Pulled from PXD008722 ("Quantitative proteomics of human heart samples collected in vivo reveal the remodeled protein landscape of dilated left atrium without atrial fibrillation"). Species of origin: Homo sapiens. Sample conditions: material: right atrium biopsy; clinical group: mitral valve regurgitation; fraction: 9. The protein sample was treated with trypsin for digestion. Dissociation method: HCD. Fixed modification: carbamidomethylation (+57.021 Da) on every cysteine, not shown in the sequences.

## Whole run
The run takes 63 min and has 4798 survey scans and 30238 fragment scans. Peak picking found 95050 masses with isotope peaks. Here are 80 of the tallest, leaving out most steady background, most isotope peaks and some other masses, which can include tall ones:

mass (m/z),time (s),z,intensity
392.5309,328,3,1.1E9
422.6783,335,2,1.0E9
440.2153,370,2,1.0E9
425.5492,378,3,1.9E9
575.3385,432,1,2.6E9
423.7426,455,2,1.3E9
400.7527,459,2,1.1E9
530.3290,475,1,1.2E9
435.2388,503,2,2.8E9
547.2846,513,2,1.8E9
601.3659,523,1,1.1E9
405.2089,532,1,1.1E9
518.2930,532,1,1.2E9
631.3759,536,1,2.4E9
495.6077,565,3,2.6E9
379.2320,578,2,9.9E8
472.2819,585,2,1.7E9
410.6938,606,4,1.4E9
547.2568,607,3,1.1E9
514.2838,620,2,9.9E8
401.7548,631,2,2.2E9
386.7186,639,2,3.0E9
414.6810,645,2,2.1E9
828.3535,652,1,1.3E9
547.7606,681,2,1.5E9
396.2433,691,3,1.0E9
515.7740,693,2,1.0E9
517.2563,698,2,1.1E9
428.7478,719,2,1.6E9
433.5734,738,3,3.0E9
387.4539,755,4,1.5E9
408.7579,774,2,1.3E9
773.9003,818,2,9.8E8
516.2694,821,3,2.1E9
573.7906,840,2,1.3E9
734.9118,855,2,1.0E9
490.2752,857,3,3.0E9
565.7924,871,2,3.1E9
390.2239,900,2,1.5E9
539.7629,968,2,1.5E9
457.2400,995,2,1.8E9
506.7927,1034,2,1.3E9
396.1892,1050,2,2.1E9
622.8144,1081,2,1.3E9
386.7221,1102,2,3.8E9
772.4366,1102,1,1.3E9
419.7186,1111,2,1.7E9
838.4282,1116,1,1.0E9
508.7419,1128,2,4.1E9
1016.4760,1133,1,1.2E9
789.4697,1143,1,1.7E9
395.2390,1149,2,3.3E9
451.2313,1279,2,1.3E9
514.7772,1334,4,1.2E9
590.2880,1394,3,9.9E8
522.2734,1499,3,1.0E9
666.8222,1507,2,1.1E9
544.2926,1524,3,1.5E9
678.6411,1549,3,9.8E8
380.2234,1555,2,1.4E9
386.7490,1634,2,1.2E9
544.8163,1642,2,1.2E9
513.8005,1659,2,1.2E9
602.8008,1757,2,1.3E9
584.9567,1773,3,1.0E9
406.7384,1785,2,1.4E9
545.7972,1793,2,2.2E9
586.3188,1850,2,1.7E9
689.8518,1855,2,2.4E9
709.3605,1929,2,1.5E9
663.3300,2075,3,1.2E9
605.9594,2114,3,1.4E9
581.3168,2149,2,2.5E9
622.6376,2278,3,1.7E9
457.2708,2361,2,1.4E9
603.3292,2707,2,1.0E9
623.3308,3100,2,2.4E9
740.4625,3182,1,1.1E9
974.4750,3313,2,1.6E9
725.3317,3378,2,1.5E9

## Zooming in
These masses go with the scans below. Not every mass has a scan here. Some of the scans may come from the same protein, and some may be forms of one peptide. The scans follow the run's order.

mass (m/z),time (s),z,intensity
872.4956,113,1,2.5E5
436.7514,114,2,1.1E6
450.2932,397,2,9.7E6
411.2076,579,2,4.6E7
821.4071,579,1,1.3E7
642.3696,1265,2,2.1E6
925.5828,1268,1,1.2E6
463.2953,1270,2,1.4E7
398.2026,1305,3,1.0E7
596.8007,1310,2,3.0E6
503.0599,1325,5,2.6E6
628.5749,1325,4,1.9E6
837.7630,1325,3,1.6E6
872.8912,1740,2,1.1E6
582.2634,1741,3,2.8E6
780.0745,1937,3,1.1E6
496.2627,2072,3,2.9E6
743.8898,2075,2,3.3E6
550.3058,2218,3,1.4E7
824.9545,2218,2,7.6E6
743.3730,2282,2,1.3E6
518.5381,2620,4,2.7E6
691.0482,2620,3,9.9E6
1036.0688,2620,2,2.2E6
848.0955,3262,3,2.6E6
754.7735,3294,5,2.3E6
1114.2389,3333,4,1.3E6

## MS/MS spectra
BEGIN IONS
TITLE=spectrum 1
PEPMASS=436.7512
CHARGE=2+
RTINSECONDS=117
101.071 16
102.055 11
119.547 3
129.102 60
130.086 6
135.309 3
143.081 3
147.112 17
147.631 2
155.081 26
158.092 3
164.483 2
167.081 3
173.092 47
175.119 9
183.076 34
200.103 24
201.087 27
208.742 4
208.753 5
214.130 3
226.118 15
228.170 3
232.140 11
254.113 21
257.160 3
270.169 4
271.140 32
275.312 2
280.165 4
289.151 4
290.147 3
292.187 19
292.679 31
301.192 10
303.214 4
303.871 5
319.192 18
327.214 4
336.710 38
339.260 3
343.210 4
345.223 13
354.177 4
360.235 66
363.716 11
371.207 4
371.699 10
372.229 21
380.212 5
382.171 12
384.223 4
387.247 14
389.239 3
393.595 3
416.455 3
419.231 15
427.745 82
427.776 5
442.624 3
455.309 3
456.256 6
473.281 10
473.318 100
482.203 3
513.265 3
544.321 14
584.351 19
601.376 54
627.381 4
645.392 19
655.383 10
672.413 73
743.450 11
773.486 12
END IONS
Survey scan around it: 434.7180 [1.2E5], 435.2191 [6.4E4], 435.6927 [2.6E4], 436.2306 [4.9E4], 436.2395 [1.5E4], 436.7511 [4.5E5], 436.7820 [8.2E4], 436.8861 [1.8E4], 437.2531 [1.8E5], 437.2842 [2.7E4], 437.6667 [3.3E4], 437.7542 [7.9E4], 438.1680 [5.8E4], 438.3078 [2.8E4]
Fragment ions:
101.07,immonium Q
102.06,a1
129.10,y1-H2O
130.09,y1-NH3
143.08,internal-AA
147.11,y1
173.09,a2
183.08,b2-H2O
200.10,internal-AQ
201.09,b2
214.13,internal-GR
254.11,b3-H2O
271.14,internal-AAQ
292.68,y5-NH3++
301.19,y5++
303.21,y2
327.21,internal-LGR
336.71,y6++
343.21,y3-NH3
360.24,y3
363.72,y7-NH3++
372.23,y7++
382.17,b4-H2O
384.22,internal-AAQL
427.75,prec-H2O++
455.31,y4-H2O
473.32,y4
513.27,b5
584.35,y5-NH3
601.38,y5
655.38,y6-NH3
672.41,y6
743.45,y7
Proposed sequence: EAAQLGRK
How sure: 99%
From: Thioredoxin reductase 2, mitochondrial (TXNRD2, Q9NNW7)

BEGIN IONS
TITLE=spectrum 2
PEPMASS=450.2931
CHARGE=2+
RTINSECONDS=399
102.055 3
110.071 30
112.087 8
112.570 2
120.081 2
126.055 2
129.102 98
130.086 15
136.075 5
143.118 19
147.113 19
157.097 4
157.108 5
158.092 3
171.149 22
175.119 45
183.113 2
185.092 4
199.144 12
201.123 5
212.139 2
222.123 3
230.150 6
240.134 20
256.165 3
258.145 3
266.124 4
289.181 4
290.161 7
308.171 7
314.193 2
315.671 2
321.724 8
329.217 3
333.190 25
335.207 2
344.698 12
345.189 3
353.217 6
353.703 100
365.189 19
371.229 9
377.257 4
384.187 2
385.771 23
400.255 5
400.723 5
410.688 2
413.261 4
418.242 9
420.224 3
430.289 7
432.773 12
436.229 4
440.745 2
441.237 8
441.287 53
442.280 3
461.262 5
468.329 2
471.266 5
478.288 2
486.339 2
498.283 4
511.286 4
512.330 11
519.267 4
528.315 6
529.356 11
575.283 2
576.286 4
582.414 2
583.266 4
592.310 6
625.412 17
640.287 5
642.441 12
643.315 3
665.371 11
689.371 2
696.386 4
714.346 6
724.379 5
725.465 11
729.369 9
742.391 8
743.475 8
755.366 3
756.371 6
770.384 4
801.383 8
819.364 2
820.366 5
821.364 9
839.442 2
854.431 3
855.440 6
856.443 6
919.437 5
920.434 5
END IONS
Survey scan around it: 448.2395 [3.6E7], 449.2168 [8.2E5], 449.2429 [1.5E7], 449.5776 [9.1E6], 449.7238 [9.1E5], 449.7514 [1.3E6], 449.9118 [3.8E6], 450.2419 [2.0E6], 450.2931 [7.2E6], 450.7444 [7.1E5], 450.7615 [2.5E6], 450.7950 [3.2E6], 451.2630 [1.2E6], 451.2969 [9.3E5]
Fragment ions:
102.06,a1
112.09,immonium R-NH3
157.11,y1-H2O
158.09,y1-NH3
175.12,y1
230.15,a2
240.13,b2-H2O
258.15,b2
314.19,y2-NH3
321.72,y5++
353.22,b3-H2O
371.23,b3
377.26,y6-NH3++
385.77,y6++
413.26,y3-NH3
430.29,y3
441.29,prec-H2O++
468.33,internal-LVVR
512.33,y4-NH3
529.36,y4
625.41,y5-NH3
642.44,y5
725.47,b6
Proposed sequence: EKLVVRR
How sure: 98%
From: Protein-glutamine gamma-glutamyltransferase 2 (TGM2, P21980)

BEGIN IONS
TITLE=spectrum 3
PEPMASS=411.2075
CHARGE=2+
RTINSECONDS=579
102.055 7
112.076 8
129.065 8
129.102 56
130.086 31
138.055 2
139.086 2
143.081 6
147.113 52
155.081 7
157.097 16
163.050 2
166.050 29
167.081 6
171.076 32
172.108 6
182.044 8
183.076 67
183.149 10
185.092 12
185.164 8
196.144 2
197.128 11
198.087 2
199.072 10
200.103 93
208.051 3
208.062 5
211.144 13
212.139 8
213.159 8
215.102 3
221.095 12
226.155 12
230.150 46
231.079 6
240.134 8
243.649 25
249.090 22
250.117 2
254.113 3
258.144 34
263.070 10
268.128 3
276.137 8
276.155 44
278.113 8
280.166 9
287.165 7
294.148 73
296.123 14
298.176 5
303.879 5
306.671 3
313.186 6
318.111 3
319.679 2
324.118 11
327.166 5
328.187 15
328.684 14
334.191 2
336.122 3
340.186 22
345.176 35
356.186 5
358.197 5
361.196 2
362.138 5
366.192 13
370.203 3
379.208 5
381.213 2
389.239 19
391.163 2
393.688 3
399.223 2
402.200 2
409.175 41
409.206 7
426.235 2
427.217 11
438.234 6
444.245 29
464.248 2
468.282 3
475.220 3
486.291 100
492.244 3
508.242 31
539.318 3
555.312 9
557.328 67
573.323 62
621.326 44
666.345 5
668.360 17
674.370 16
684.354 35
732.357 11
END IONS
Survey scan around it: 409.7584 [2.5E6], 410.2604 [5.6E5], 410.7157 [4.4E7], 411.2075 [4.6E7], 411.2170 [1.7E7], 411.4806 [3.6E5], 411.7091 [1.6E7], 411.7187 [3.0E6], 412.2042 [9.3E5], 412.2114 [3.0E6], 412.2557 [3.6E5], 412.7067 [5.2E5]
Fragment ions:
102.06,immonium E
129.10,y1-H2O
130.09,y1-NH3
147.11,y1
185.09,b2-CH4SO
221.10,a2
231.08,b2-H2O
243.65,y4++
249.09,b2
258.14,y2-H2O
276.16,y2
280.17,internal-SPL-H2O
287.17,y5++
298.18,internal-SPL
318.11,b3-H2O
328.68,y6-H2O++
336.12,b3
340.19,internal-PLE
379.21,prec-CH4SO++
389.24,y3
399.22,internal-TSPL
402.20,prec-H2O++
427.22,internal-SPLE
468.28,y4-H2O
486.29,y4
555.31,y5-H2O
573.32,y5
674.37,y6
Proposed sequence: M(ox)TSPLEK
How sure: 99%
From: NAD-dependent malic enzyme, mitochondrial (ME2, P23368)

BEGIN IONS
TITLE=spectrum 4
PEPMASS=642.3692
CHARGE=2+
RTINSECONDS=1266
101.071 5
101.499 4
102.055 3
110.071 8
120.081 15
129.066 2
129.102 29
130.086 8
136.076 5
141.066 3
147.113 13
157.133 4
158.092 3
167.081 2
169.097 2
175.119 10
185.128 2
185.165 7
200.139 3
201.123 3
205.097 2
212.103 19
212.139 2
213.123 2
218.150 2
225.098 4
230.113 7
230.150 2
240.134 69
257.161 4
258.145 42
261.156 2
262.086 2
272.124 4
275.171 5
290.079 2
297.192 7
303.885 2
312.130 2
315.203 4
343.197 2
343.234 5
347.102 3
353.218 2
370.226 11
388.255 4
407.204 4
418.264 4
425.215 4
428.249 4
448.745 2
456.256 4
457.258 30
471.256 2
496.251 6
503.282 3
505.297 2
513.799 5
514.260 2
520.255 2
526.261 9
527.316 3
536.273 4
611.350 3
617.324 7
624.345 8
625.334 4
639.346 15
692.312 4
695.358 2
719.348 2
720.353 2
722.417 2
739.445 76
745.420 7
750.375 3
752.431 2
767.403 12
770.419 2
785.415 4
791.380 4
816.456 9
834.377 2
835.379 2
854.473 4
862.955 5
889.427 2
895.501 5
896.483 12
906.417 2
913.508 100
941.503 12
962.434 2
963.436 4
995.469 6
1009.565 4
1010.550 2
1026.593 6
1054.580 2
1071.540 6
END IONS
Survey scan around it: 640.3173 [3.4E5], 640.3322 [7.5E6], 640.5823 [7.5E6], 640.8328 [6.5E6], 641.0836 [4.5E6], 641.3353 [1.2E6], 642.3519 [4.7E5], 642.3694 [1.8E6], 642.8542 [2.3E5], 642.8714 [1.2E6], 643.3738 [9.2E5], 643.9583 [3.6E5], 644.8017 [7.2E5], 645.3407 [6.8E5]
Fragment ions:
101.07,immonium Q
129.10,y1-H2O
130.09,y1-NH3
147.11,y1
169.10,internal-PA
200.14,internal-AK
201.12,internal-SL
230.15,a3
240.13,b3-H2O
257.16,y2-H2O
258.15,b3
275.17,y2
297.19,internal-PAK
353.22,b4-H2O
388.26,y3
448.75,b9++
457.26,y8++
471.26,internal-KNDI
503.28,y4
513.80,y9++
526.26,internal-PAKND
617.32,y5
639.35,internal-PAKNDI
745.42,y6
816.46,y7
895.50,y8-H2O
896.48,b9
913.51,y8
1009.57,b10
1026.59,y9
Proposed sequence: GSLLPAKNDIQK
How sure: 99%
From: Dystonin (DST, Q03001)
Another precursor seems to contribute: GTAISDPPELKR [z=2] - y1 175.12, b3 230.11, b4 343.20, y6 739.45, y7 854.47, y8 941.50

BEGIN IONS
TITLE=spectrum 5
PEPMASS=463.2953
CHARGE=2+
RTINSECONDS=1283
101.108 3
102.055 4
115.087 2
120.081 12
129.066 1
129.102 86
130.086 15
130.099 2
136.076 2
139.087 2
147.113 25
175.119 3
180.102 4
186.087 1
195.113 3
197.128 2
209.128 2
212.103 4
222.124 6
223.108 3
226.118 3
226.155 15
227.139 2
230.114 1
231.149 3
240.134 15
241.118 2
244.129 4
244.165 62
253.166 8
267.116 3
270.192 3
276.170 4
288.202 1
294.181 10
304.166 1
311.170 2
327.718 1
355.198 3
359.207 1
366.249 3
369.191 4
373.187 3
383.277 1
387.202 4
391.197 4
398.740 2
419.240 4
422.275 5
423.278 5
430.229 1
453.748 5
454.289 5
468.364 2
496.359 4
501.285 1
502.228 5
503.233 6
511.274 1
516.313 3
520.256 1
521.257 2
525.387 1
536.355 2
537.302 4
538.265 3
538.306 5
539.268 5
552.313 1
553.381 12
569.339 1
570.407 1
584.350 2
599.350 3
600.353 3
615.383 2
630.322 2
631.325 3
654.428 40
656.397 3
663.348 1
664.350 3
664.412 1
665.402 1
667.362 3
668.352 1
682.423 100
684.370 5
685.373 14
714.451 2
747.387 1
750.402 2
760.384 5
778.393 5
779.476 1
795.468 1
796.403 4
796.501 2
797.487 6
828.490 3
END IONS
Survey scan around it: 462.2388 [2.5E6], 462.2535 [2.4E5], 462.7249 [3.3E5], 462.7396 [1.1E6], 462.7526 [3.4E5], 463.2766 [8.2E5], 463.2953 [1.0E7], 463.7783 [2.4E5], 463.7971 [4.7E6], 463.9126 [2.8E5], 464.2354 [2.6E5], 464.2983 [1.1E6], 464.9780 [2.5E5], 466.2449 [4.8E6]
Fragment ions:
101.11,immonium K
102.06,immonium E
129.10,y1-H2O
130.09,y1-NH3
147.11,y1
226.16,y2-H2O
227.14,y2-NH3
244.17,y2
253.17,b2-NH3
270.19,b2
355.20,y3-H2O
366.25,b3-NH3
383.28,b3
430.23,y4
454.29,prec-H2O++
468.36,a4
496.36,b4
525.39,a5
536.36,b5-NH3
553.38,b5
654.43,a6
656.40,y6
664.41,b6-H2O
665.40,b6-NH3
682.42,b6
779.48,b7
795.47,y7-NH3
Proposed sequence: IRILGEPK
How sure: 99%
From: Protein-glutamine gamma-glutamyltransferase 2 (TGM2, P21980)

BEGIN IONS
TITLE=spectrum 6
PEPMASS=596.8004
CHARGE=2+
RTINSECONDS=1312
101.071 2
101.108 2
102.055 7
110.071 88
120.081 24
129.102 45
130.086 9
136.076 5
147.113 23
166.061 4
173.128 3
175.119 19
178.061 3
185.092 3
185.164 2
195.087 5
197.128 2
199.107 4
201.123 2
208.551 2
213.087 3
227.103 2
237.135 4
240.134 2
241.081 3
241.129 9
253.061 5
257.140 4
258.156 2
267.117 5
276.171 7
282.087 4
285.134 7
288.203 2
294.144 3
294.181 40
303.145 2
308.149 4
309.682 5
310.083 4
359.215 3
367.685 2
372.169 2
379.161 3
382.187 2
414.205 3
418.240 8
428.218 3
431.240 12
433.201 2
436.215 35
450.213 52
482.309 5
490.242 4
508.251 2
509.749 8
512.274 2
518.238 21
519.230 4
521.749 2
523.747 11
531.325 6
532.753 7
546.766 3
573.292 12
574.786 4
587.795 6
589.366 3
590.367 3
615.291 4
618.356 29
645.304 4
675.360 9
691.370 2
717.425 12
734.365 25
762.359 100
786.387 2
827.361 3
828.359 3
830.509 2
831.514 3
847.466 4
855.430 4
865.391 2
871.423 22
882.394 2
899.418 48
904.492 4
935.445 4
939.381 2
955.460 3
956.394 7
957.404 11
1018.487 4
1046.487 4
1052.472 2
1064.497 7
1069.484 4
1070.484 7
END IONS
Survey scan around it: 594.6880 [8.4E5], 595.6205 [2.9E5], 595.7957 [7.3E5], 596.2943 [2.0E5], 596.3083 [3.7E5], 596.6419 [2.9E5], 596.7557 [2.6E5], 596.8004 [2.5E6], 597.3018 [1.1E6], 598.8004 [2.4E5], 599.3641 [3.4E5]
Fragment ions:
101.11,immonium K
102.06,immonium E
110.07,immonium H
120.08,immonium F
129.10,y1-H2O
130.09,y1-NH3
147.11,y1
199.11,internal-EP-CO
227.10,internal-EP
241.13,b2-NH3
257.14,internal-FH-CO
258.16,b2
276.17,y2-H2O
285.13,internal-FH
294.18,y2
308.15,b5++
372.17,b3-NH3
382.19,internal-PFH
431.24,y3
450.21,b7++
490.24,a4
518.24,b4
523.75,b8++
587.80,prec-H2O++
615.29,b5
675.36,y5
734.37,a6
762.36,b6
786.39,y6-H2O
871.42,a7
882.39,b7-NH3
899.42,b7
935.45,y7
1018.49,a8
1046.49,b8
Proposed sequence: TRMEPFHFK
How sure: 99%
From: Plasma protease C1 inhibitor (SERPING1, P05155)

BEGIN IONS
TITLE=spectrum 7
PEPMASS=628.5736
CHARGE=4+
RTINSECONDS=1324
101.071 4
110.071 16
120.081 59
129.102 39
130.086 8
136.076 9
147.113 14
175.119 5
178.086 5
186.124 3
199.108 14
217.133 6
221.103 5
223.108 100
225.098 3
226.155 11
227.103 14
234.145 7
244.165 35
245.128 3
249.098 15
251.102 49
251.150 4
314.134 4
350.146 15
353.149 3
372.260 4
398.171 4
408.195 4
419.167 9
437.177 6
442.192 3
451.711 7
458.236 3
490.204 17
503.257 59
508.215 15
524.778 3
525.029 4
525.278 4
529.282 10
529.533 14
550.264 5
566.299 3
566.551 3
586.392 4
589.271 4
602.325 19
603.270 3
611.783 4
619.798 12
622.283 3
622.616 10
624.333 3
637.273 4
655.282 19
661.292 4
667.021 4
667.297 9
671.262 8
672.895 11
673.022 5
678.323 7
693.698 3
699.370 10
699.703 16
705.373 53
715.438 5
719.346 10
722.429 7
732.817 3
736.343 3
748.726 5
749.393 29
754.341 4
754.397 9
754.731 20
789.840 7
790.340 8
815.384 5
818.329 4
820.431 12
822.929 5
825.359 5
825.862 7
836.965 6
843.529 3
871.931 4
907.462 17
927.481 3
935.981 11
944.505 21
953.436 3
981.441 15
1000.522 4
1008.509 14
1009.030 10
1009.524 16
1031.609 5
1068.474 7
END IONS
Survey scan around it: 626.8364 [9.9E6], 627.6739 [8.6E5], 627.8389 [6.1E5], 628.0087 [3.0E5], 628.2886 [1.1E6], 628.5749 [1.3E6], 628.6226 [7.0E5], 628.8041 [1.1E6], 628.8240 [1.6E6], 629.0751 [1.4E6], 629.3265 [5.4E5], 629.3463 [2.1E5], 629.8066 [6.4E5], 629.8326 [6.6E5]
Fragment ions:
101.07,immonium Q
120.08,immonium F
129.10,y1-H2O
130.09,y1-NH3
136.08,immonium Y
147.11,y1
223.11,a2
226.16,y2-H2O
244.17,y2
251.10,b2
314.13,internal-PES
372.26,y3
398.17,b3
408.20,internal-YFP
442.19,internal-PESQ
529.28,y19++++
529.53,y19++++ 13C
586.39,y5
671.26,internal-PESQND
672.90,y12++
673.02,y18+++
705.37,y19+++
715.44,y6
722.43,y13++
754.40,y20+++
754.73,y20+++ 13C
836.97,y15++
843.53,y7
944.51,y17++
1000.52,y18-NH3++
1009.03,y18++
1009.52,y18++ 13C
1031.61,y9
Proposed sequence: SYFPESQNDVGKQSTKETLKPK
How sure: 99%
From: Ankyrin-3 (ANK3, Q12955)

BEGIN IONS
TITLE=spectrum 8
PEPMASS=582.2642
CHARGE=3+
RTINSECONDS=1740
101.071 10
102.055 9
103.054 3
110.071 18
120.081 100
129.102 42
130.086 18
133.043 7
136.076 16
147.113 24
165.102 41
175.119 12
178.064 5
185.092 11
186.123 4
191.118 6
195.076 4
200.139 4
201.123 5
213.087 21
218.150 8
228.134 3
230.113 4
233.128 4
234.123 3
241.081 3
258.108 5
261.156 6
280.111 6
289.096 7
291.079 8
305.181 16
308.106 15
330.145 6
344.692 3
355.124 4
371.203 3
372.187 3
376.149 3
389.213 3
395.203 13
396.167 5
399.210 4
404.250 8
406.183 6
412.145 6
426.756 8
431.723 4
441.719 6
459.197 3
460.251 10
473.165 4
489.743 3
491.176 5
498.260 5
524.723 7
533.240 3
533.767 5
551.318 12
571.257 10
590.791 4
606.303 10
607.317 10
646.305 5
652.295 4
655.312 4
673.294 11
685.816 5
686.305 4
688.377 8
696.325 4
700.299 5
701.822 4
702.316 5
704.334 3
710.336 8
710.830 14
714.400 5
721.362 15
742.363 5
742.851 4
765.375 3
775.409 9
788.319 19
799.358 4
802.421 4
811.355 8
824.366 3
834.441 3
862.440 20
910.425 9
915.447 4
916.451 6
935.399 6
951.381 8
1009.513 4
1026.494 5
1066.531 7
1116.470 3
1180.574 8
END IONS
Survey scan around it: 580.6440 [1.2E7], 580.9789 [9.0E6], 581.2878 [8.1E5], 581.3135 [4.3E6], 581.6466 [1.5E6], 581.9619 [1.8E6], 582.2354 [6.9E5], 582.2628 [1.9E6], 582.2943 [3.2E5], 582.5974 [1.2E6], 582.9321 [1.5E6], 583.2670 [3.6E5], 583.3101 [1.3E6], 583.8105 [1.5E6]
Fragment ions:
101.07,immonium Q
102.06,immonium E
110.07,immonium H
120.08,immonium F
129.10,y1-H2O
130.09,y1-NH3
133.04,immonium C(cam)
147.11,y1
200.14,y2-H2O
201.12,y2-NH3
218.15,y2
280.11,a2
305.18,y3
308.11,b2
344.69,y6++
404.25,y4
431.72,y8++
459.20,internal-FSSH
533.24,y14+++
533.77,y10++
551.32,y5
590.79,y11++
646.31,y12-H2O++
655.31,y12++
688.38,y6
710.34,y13-H2O++
710.83,y13-NH3++
775.41,y7
799.36,y14++
862.44,y8
1009.51,y9
1066.53,y10
1180.57,y11
Proposed sequence: FCQENGFSSHFVSAK
How sure: 99%
From: Ras-related protein Rab-28 (RAB28, P51157)

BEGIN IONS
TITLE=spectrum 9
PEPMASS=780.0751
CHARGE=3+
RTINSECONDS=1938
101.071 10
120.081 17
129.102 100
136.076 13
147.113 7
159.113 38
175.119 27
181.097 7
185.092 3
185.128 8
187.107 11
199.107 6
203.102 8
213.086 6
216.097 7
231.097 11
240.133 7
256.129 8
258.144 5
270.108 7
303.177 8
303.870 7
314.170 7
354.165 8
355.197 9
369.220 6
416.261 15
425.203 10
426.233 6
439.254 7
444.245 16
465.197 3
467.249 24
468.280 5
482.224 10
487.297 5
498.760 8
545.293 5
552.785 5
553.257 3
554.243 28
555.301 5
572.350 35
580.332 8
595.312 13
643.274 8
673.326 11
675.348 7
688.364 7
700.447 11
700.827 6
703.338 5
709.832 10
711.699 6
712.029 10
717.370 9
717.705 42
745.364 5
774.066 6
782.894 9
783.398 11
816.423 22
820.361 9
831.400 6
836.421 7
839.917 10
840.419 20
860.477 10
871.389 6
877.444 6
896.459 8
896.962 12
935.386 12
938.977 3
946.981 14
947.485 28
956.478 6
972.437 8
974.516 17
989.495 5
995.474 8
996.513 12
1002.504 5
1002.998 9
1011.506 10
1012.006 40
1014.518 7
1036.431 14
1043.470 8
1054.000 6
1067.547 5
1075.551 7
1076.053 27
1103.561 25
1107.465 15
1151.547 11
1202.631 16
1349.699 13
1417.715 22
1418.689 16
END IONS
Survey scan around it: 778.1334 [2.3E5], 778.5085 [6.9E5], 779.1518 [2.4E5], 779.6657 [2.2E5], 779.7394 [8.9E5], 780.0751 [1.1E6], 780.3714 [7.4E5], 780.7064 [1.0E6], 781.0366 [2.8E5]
Fragment ions:
101.07,immonium Q
120.08,immonium F
159.11,a2
175.12,y1
187.11,b2
303.18,y2
416.26,y3
426.23,b4-H2O
444.25,b4
545.29,b5
572.35,y5
673.33,b12-NH3++
675.35,y11++
700.45,y6
717.37,y18+++
717.71,y18+++ 13C
782.89,y13++
783.40,y13++ 13C
831.40,y14-NH3++
839.92,y14++
840.42,y14++ 13C
860.48,y7
896.46,y15++
896.96,y15++ 13C
946.98,y16++
947.49,y16++ 13C
974.52,y8
1002.50,y17-H2O++
1003.00,y17-NH3++
1011.51,y17++
1012.01,y17++ 13C
1075.55,y18++
1076.05,y18++ 13C
1103.56,y9
1202.63,y10
1349.70,y11
Proposed sequence: SVKETLNSQFVENCKGVIQR at M+2
How sure: 99%
From: Mitochondrial ubiquitin ligase activator of NFKB 1 (MUL1, Q969V5)

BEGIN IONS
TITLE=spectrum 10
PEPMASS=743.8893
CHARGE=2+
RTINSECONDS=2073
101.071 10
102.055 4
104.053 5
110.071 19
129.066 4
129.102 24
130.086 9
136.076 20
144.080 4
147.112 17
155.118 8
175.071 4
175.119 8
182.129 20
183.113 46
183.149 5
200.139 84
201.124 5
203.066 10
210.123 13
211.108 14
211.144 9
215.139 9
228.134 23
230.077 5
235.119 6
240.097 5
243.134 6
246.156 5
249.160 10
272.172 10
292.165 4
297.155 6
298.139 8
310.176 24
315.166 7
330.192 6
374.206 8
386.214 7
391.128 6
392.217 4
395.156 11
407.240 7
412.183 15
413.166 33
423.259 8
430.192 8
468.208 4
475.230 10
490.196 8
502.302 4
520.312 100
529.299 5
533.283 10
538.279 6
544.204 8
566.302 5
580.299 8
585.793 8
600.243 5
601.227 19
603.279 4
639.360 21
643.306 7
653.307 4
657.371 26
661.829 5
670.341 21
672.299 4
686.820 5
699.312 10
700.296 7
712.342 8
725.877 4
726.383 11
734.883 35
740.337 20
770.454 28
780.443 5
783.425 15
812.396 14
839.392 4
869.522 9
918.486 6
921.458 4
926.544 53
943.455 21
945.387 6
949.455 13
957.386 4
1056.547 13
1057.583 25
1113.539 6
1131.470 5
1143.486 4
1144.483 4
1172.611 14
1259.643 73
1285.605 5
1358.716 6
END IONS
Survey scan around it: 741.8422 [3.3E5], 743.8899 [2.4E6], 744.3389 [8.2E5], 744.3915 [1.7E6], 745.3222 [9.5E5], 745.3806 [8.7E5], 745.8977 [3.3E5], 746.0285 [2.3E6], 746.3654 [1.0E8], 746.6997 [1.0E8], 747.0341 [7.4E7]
Fragment ions:
101.07,a1
104.05,immonium M
110.07,immonium H
129.10,y1-H2O
130.09,y1-NH3
136.08,immonium Y
147.11,y1
175.07,internal-SD-CO
183.15,internal-PL-CO
200.14,a2
203.07,internal-SD
210.12,b2-H2O
211.11,b2-NH3
211.14,internal-PL
228.13,b2
235.12,internal-HP
292.17,y2-H2O
297.16,b3-H2O
298.14,b3-NH3
310.18,y2
315.17,b3
374.21,internal-PLY
391.13,internal-SDMG
407.24,internal-GVIH
412.18,b4-H2O
413.17,b4-NH3
423.26,y3
430.19,b4
475.23,b9-H2O++
502.30,y4-H2O
520.31,y4
529.30,y9++
544.20,b5-NH3
580.30,b11-H2O++
600.24,b6-H2O
601.23,b6-NH3
657.37,y5
661.83,b12-H2O++
699.31,b7-H2O
700.30,b7-NH3
734.88,prec-H2O++
770.45,y6
812.40,b8-H2O
869.52,y7
926.54,y8
949.46,b9-H2O
1057.58,y9
1172.61,y10
1259.64,y11
1358.72,y12
Proposed sequence: QVSDMGVIHPLYK
How sure: 99%
From: Beta-sarcoglycan (SGCB, Q16585)

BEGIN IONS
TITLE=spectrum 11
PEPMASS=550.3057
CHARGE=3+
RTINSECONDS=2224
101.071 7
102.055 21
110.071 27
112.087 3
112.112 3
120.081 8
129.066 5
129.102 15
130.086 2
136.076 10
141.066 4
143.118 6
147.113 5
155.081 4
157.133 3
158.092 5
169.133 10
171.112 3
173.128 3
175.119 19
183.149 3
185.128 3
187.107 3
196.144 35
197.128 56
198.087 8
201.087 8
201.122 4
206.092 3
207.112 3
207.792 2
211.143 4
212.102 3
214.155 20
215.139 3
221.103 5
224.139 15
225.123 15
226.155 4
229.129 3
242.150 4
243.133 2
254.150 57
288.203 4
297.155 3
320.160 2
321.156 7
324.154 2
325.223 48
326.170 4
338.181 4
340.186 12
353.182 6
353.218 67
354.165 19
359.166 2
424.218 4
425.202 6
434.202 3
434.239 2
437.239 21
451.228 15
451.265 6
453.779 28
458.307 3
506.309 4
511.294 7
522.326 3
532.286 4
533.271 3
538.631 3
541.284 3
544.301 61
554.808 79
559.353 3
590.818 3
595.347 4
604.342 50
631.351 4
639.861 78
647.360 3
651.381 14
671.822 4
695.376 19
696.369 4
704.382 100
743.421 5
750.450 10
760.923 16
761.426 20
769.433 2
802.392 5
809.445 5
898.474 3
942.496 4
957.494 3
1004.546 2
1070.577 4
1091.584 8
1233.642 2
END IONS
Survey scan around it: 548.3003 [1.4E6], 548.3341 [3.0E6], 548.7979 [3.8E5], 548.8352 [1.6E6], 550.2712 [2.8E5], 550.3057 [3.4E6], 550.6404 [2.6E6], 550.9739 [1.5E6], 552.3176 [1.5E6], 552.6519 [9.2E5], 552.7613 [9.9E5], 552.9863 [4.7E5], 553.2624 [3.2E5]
Fragment ions:
101.07,a1
102.06,immonium E
112.09,immonium R-NH3
136.08,immonium Y
143.12,internal-AV-CO
158.09,y1-NH3
171.11,internal-AV
173.13,internal-VT-CO
175.12,y1
187.11,internal-VS
201.09,internal-EA
201.12,internal-VT
214.16,a2
215.14,internal-LE-CO
224.14,b2-H2O
225.12,b2-NH3
242.15,b2
243.13,internal-LE
321.16,y2-NH3
338.18,y2
353.18,b3-H2O
354.17,b3-NH3
359.17,internal-SDR
424.22,b4-H2O
425.20,b4-NH3
434.24,y3-NH3
451.27,y3
453.78,y7++
511.29,y8++
541.28,b10-H2O++
544.30,prec-H2O+++
554.81,y9++
590.82,b11-H2O++
604.34,y10++
631.35,y11-NH3++
639.86,y11++
647.36,b12-H2O++
651.38,y5
695.38,y12-H2O++
704.38,y12++
750.45,y6
760.92,y13++
761.43,y13++ 13C
1004.55,y8-NH3
1091.58,y9-NH3
Proposed sequence: QLEAVSDRVTVLYR
How sure: 99%
From: Ubiquinone biosynthesis monooxygenase COQ6, mitochondrial (COQ6, Q9Y2Z9)

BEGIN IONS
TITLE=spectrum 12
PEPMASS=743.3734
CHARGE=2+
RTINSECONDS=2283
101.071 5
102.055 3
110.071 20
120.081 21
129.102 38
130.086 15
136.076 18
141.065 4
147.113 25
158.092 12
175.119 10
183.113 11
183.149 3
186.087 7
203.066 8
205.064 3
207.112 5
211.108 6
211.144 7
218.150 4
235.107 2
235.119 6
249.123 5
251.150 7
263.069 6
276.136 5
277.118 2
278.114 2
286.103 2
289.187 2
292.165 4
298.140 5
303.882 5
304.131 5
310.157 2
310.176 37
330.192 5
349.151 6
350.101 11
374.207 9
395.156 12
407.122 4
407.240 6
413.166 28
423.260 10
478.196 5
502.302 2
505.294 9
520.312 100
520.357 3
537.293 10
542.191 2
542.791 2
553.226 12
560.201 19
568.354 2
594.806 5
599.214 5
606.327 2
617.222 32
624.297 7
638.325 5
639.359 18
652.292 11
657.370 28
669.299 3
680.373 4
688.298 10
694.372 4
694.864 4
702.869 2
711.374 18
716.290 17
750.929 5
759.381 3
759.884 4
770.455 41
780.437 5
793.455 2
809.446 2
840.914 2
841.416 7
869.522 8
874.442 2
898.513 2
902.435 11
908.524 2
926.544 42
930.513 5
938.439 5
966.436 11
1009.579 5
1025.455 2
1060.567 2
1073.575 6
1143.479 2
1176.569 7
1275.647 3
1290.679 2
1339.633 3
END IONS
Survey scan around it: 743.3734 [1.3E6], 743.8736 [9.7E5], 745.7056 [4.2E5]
Relative to scan 10, the neutral mass is about 1.03 Da lighter. Recurring here: scan 10's y1, y2, y3, y4, y5, y6, y7 and y8.
Fragment ions:
101.07,immonium Q
110.07,immonium H
129.10,y1-H2O
130.09,y1-NH3
136.08,immonium Y
147.11,y1
183.11,a2
183.15,internal-PL-CO
203.07,internal-SD
205.06,internal-M(ox)G
211.11,b2
211.14,internal-PL
235.12,internal-HP
251.15,internal-IH
263.07,internal-DM(ox)
292.17,y2-H2O
298.14,b3
304.13,internal-M(ox)GV
310.18,y2
350.10,internal-SDM(ox)
374.21,internal-PLY
395.16,b4-H2O
407.12,internal-SDM(ox)G
407.24,internal-GVIH
413.17,b4
423.26,y3
502.30,y4-H2O
505.29,y9-CH4SO++
520.31,y4
537.29,y9++
542.19,b5-H2O
553.23,b6-CH4SO
560.20,b5
594.81,y10++
599.21,b6-H2O
606.33,y11-CH4SO++
617.22,b6
638.33,y11++
652.29,b7-CH4SO
657.37,y5
688.30,a7
711.37,prec-CH4SO++
716.29,b7
770.46,y6
869.52,y7
902.44,b9-CH4SO
926.54,y8
938.44,a9
966.44,b9
1009.58,y9-CH4SO
1073.58,y9
1176.57,b11
1275.65,y11
1339.63,b12
Proposed sequence: (pyro)-QVSDM(ox)GVIHPLYK
How sure: 99%
From: Beta-sarcoglycan (SGCB, Q16585)

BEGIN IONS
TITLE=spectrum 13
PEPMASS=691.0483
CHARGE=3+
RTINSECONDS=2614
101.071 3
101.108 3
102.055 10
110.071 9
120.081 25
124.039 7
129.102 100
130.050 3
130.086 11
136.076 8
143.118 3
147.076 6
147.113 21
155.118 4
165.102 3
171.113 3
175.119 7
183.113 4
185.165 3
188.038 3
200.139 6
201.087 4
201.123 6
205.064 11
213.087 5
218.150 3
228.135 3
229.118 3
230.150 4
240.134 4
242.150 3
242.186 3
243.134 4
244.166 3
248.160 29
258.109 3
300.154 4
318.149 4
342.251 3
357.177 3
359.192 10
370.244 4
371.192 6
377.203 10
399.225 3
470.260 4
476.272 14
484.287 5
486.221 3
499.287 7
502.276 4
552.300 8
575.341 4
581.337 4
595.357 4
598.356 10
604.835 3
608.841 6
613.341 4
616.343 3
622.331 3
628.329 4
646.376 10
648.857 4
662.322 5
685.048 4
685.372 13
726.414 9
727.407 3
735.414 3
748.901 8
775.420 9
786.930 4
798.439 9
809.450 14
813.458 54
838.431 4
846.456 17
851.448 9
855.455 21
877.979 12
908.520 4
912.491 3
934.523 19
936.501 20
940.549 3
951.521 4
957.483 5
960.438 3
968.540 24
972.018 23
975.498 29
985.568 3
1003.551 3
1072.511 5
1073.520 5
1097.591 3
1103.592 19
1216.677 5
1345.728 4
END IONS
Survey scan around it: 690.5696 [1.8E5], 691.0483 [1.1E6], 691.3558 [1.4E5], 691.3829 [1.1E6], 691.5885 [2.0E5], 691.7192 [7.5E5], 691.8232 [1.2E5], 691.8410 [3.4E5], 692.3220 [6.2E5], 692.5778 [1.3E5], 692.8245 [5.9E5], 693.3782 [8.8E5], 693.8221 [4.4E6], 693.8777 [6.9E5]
Fragment ions:
101.07,immonium Q
101.11,a1
102.06,immonium E
120.08,b3-H2O++
129.10,y1-H2O
130.09,y1-NH3
143.12,internal-GI-CO
147.11,y1
171.11,internal-GI
183.11,b2-NH3
200.14,b2
201.09,internal-EA
201.12,internal-EV-CO
228.14,internal-VQ
229.12,internal-EV
230.15,y2-H2O
240.13,b3-NH3
242.15,internal-AGI
242.19,internal-IK
243.13,internal-IE
248.16,y2
258.11,internal-QE
300.15,internal-GIE
342.25,a4
357.18,internal-EVQ
359.19,y3-H2O
370.24,b4
371.19,internal-QEI
377.20,y3
399.23,internal-GIEV
470.26,internal-IEVQ
476.27,y4
486.22,internal-EVQE
499.29,b5
552.30,y10++
575.34,y5
598.36,b6
604.84,b11-NH3++
608.84,y11++
613.34,b11++
646.38,y6
648.86,b12++
685.05,prec-H2O+++
685.37,prec-NH3+++
726.41,b7
748.90,b14++
775.42,y7
786.93,y14++
798.44,b15++
838.43,b8-NH3
846.46,y8
851.45,y15++
855.46,b8
912.49,b17++
936.50,y17++
940.55,a9
951.52,b9-NH3
957.48,y9-H2O
968.54,b9
972.02,y18++
975.50,y9
1103.59,y10
1216.68,y11
1345.73,y12
Proposed sequence: KAGIEVQEIKEAEAVVETK
How sure: 99%
From: Peptidyl-glycine alpha-amidating monooxygenase (PAM, P19021)

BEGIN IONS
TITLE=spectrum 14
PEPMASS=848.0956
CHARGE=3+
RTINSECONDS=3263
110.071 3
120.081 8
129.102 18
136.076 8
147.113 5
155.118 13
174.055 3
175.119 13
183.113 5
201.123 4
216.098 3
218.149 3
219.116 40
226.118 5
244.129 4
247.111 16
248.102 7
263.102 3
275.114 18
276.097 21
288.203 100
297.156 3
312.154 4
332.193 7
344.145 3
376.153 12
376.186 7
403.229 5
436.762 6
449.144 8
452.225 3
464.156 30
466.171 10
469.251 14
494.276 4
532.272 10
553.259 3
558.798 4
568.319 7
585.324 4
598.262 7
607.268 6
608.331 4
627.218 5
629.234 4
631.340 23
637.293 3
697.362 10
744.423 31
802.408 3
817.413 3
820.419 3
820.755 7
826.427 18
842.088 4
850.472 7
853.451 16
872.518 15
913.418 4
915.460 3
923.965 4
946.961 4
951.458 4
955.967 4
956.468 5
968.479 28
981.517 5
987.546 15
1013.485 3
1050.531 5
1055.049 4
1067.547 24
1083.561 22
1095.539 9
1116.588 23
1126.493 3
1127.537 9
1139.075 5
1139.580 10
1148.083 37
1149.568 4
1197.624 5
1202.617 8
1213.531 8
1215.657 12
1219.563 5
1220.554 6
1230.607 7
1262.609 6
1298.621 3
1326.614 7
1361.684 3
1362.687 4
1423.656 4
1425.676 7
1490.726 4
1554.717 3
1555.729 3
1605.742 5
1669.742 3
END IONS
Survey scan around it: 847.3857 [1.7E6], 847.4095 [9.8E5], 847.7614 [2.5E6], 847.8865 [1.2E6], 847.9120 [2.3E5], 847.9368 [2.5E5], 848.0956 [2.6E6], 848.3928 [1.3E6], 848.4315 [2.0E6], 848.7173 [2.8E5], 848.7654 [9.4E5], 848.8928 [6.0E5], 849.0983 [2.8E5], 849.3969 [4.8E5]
Fragment ions: -
Proposed sequence: unknown

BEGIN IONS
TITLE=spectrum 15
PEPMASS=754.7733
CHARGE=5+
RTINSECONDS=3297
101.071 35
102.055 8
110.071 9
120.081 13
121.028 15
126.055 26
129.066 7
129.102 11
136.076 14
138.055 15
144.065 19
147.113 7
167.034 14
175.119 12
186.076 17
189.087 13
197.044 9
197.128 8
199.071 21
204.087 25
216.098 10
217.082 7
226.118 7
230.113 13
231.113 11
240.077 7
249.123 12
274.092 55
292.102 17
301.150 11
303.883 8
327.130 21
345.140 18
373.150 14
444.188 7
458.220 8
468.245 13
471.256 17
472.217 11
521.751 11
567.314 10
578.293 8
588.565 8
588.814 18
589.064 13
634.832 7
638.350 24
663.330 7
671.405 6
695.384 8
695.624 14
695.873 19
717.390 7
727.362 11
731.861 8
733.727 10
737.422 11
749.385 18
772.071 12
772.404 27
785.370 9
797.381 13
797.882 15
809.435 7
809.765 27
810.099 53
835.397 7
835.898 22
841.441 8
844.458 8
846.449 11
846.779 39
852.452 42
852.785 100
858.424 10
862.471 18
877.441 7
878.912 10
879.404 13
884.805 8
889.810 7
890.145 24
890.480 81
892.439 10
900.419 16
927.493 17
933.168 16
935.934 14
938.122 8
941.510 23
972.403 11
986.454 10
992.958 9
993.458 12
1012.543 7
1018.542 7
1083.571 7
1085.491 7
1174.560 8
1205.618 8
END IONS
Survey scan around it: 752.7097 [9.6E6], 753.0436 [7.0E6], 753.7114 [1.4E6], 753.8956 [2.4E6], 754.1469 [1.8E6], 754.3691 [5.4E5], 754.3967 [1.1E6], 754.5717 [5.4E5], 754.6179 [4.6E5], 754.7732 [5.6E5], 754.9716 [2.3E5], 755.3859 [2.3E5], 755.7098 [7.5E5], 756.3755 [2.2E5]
Fragment ions:
101.07,immonium Q
102.06,immonium E
110.07,immonium H
120.08,immonium F
129.10,y1-H2O
136.08,immonium Y
147.11,y1
230.11,b2
301.15,b3
731.86,y12++
797.38,y13++
797.88,y13++ 13C
858.42,b8
878.91,y14++
986.45,y16++
1205.62,y10
Proposed sequence: TQALTEVDVPGKDVTELSQYMQESTSEFLEHKK at M+2
How sure: 90%
From: Dystonin (DST, Q03001)

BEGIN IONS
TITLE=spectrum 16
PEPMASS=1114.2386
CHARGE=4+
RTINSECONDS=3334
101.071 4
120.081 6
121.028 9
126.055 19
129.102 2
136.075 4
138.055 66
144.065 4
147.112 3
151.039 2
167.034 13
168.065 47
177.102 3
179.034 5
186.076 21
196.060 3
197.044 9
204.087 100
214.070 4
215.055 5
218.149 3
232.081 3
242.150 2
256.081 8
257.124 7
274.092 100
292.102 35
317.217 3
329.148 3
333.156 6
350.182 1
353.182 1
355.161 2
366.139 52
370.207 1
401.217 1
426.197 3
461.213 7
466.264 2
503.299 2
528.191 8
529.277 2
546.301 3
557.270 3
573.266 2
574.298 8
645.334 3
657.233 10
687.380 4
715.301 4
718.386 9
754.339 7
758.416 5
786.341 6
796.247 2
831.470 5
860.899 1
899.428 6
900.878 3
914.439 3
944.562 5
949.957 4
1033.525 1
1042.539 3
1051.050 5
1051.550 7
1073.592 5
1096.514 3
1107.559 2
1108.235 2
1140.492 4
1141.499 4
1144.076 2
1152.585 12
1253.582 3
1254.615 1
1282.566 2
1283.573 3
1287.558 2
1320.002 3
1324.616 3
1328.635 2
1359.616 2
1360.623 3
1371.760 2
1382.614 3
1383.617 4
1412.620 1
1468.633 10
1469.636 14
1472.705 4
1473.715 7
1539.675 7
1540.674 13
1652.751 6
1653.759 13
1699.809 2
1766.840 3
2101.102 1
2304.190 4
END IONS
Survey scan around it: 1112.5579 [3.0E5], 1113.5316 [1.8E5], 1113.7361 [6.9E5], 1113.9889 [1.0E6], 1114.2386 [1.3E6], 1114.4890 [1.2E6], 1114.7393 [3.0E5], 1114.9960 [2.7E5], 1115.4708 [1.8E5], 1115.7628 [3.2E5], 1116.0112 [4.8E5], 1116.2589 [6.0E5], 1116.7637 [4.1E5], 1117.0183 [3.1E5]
Fragment ions:
129.10,y1-H2O
138.06,ox HexNAc fragment
144.07,ox HexNAc fragment
147.11,y1
168.07,ox HexNAc-2H2O
186.08,ox HexNAc-H2O
204.09,ox HexNAc
218.15,y2
317.22,y3
366.14,ox HexHexNAc
503.30,y4
528.19,ox Hex2HexNAc
718.39,y6
831.47,y7
944.56,y8
1051.05,Y0++
1051.55,Y0++ 13C
1073.59,y9
1152.59,Y1++
1371.76,y12
2101.10,Y0
Proposed sequence: VLSNNSDANLELINTWVAK, glycosylated (about 2353 Da of glycan, composition uncertain)
How sure: 90%
From: Plasma protease C1 inhibitor (SERPING1, P05155)

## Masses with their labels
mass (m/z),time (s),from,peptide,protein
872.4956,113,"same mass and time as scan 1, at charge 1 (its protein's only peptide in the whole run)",EAAQLGRK,TXNRD2 (rests on one peptide)
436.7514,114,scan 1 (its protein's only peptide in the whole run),EAAQLGRK,TXNRD2 (rests on one peptide)
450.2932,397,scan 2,EKLVVRR,TGM2
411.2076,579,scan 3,M(ox)TSPLEK,ME2
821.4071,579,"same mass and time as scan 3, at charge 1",M(ox)TSPLEK,ME2
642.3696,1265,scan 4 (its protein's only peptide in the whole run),GSLLPAKNDIQK,DST (rests on one peptide)
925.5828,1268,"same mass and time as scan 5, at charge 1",IRILGEPK,TGM2
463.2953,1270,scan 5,IRILGEPK,TGM2
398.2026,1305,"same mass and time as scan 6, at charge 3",TRMEPFHFK,SERPING1
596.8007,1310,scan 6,TRMEPFHFK,SERPING1
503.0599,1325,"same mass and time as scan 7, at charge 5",SYFPESQNDVGKQSTKETLKPK,ANK3
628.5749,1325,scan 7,SYFPESQNDVGKQSTKETLKPK,ANK3
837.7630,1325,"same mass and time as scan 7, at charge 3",SYFPESQNDVGKQSTKETLKPK,ANK3
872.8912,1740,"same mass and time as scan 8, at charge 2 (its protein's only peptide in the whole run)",FCQENGFSSHFVSAK,RAB28 (rests on one peptide)
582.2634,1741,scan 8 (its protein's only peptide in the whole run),FCQENGFSSHFVSAK,RAB28 (rests on one peptide)
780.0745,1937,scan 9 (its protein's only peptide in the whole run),SVKETLNSQFVENCKGVIQR at M+2,MUL1 (rests on one peptide)
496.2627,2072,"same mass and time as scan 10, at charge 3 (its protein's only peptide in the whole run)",QVSDMGVIHPLYK,SGCB (rests on one peptide)
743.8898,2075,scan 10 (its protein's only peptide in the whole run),QVSDMGVIHPLYK,SGCB (rests on one peptide)
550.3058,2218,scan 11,QLEAVSDRVTVLYR,COQ6
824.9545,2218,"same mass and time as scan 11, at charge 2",QLEAVSDRVTVLYR,COQ6
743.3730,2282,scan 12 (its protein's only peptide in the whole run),(pyro)-QVSDM(ox)GVIHPLYK,SGCB (rests on one peptide)
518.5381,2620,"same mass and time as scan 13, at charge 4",KAGIEVQEIKEAEAVVETK,PAM
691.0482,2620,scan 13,KAGIEVQEIKEAEAVVETK,PAM
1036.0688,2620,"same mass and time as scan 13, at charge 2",KAGIEVQEIKEAEAVVETK,PAM
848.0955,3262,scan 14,not assigned,-
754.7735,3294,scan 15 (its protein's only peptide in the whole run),TQALTEVDVPGKDVTELSQYMQESTSEFLEHKK at M+2,DST (rests on one peptide)
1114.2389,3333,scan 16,"VLSNNSDANLELINTWVAK, glycosylated (about 2353 Da of glycan, composition uncertain)",SERPING1

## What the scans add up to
- Scans 2 and 5: 2 peptides of Protein-glutamine gamma-glutamyltransferase 2 (TGM2, P21980). These scans cover residues 29-35 and 591-598 of its 687 residues.
- Scans 4 and 15: 2 peptides of Dystonin (DST, Q03001). These scans cover residues 4118-4129 and 4286-4318 of its 7570 residues.
- Scans 6 and 16: 2 peptides of Plasma protease C1 inhibitor (SERPING1, P05155). These scans cover residues 250-268 and 308-316 of its 500 residues.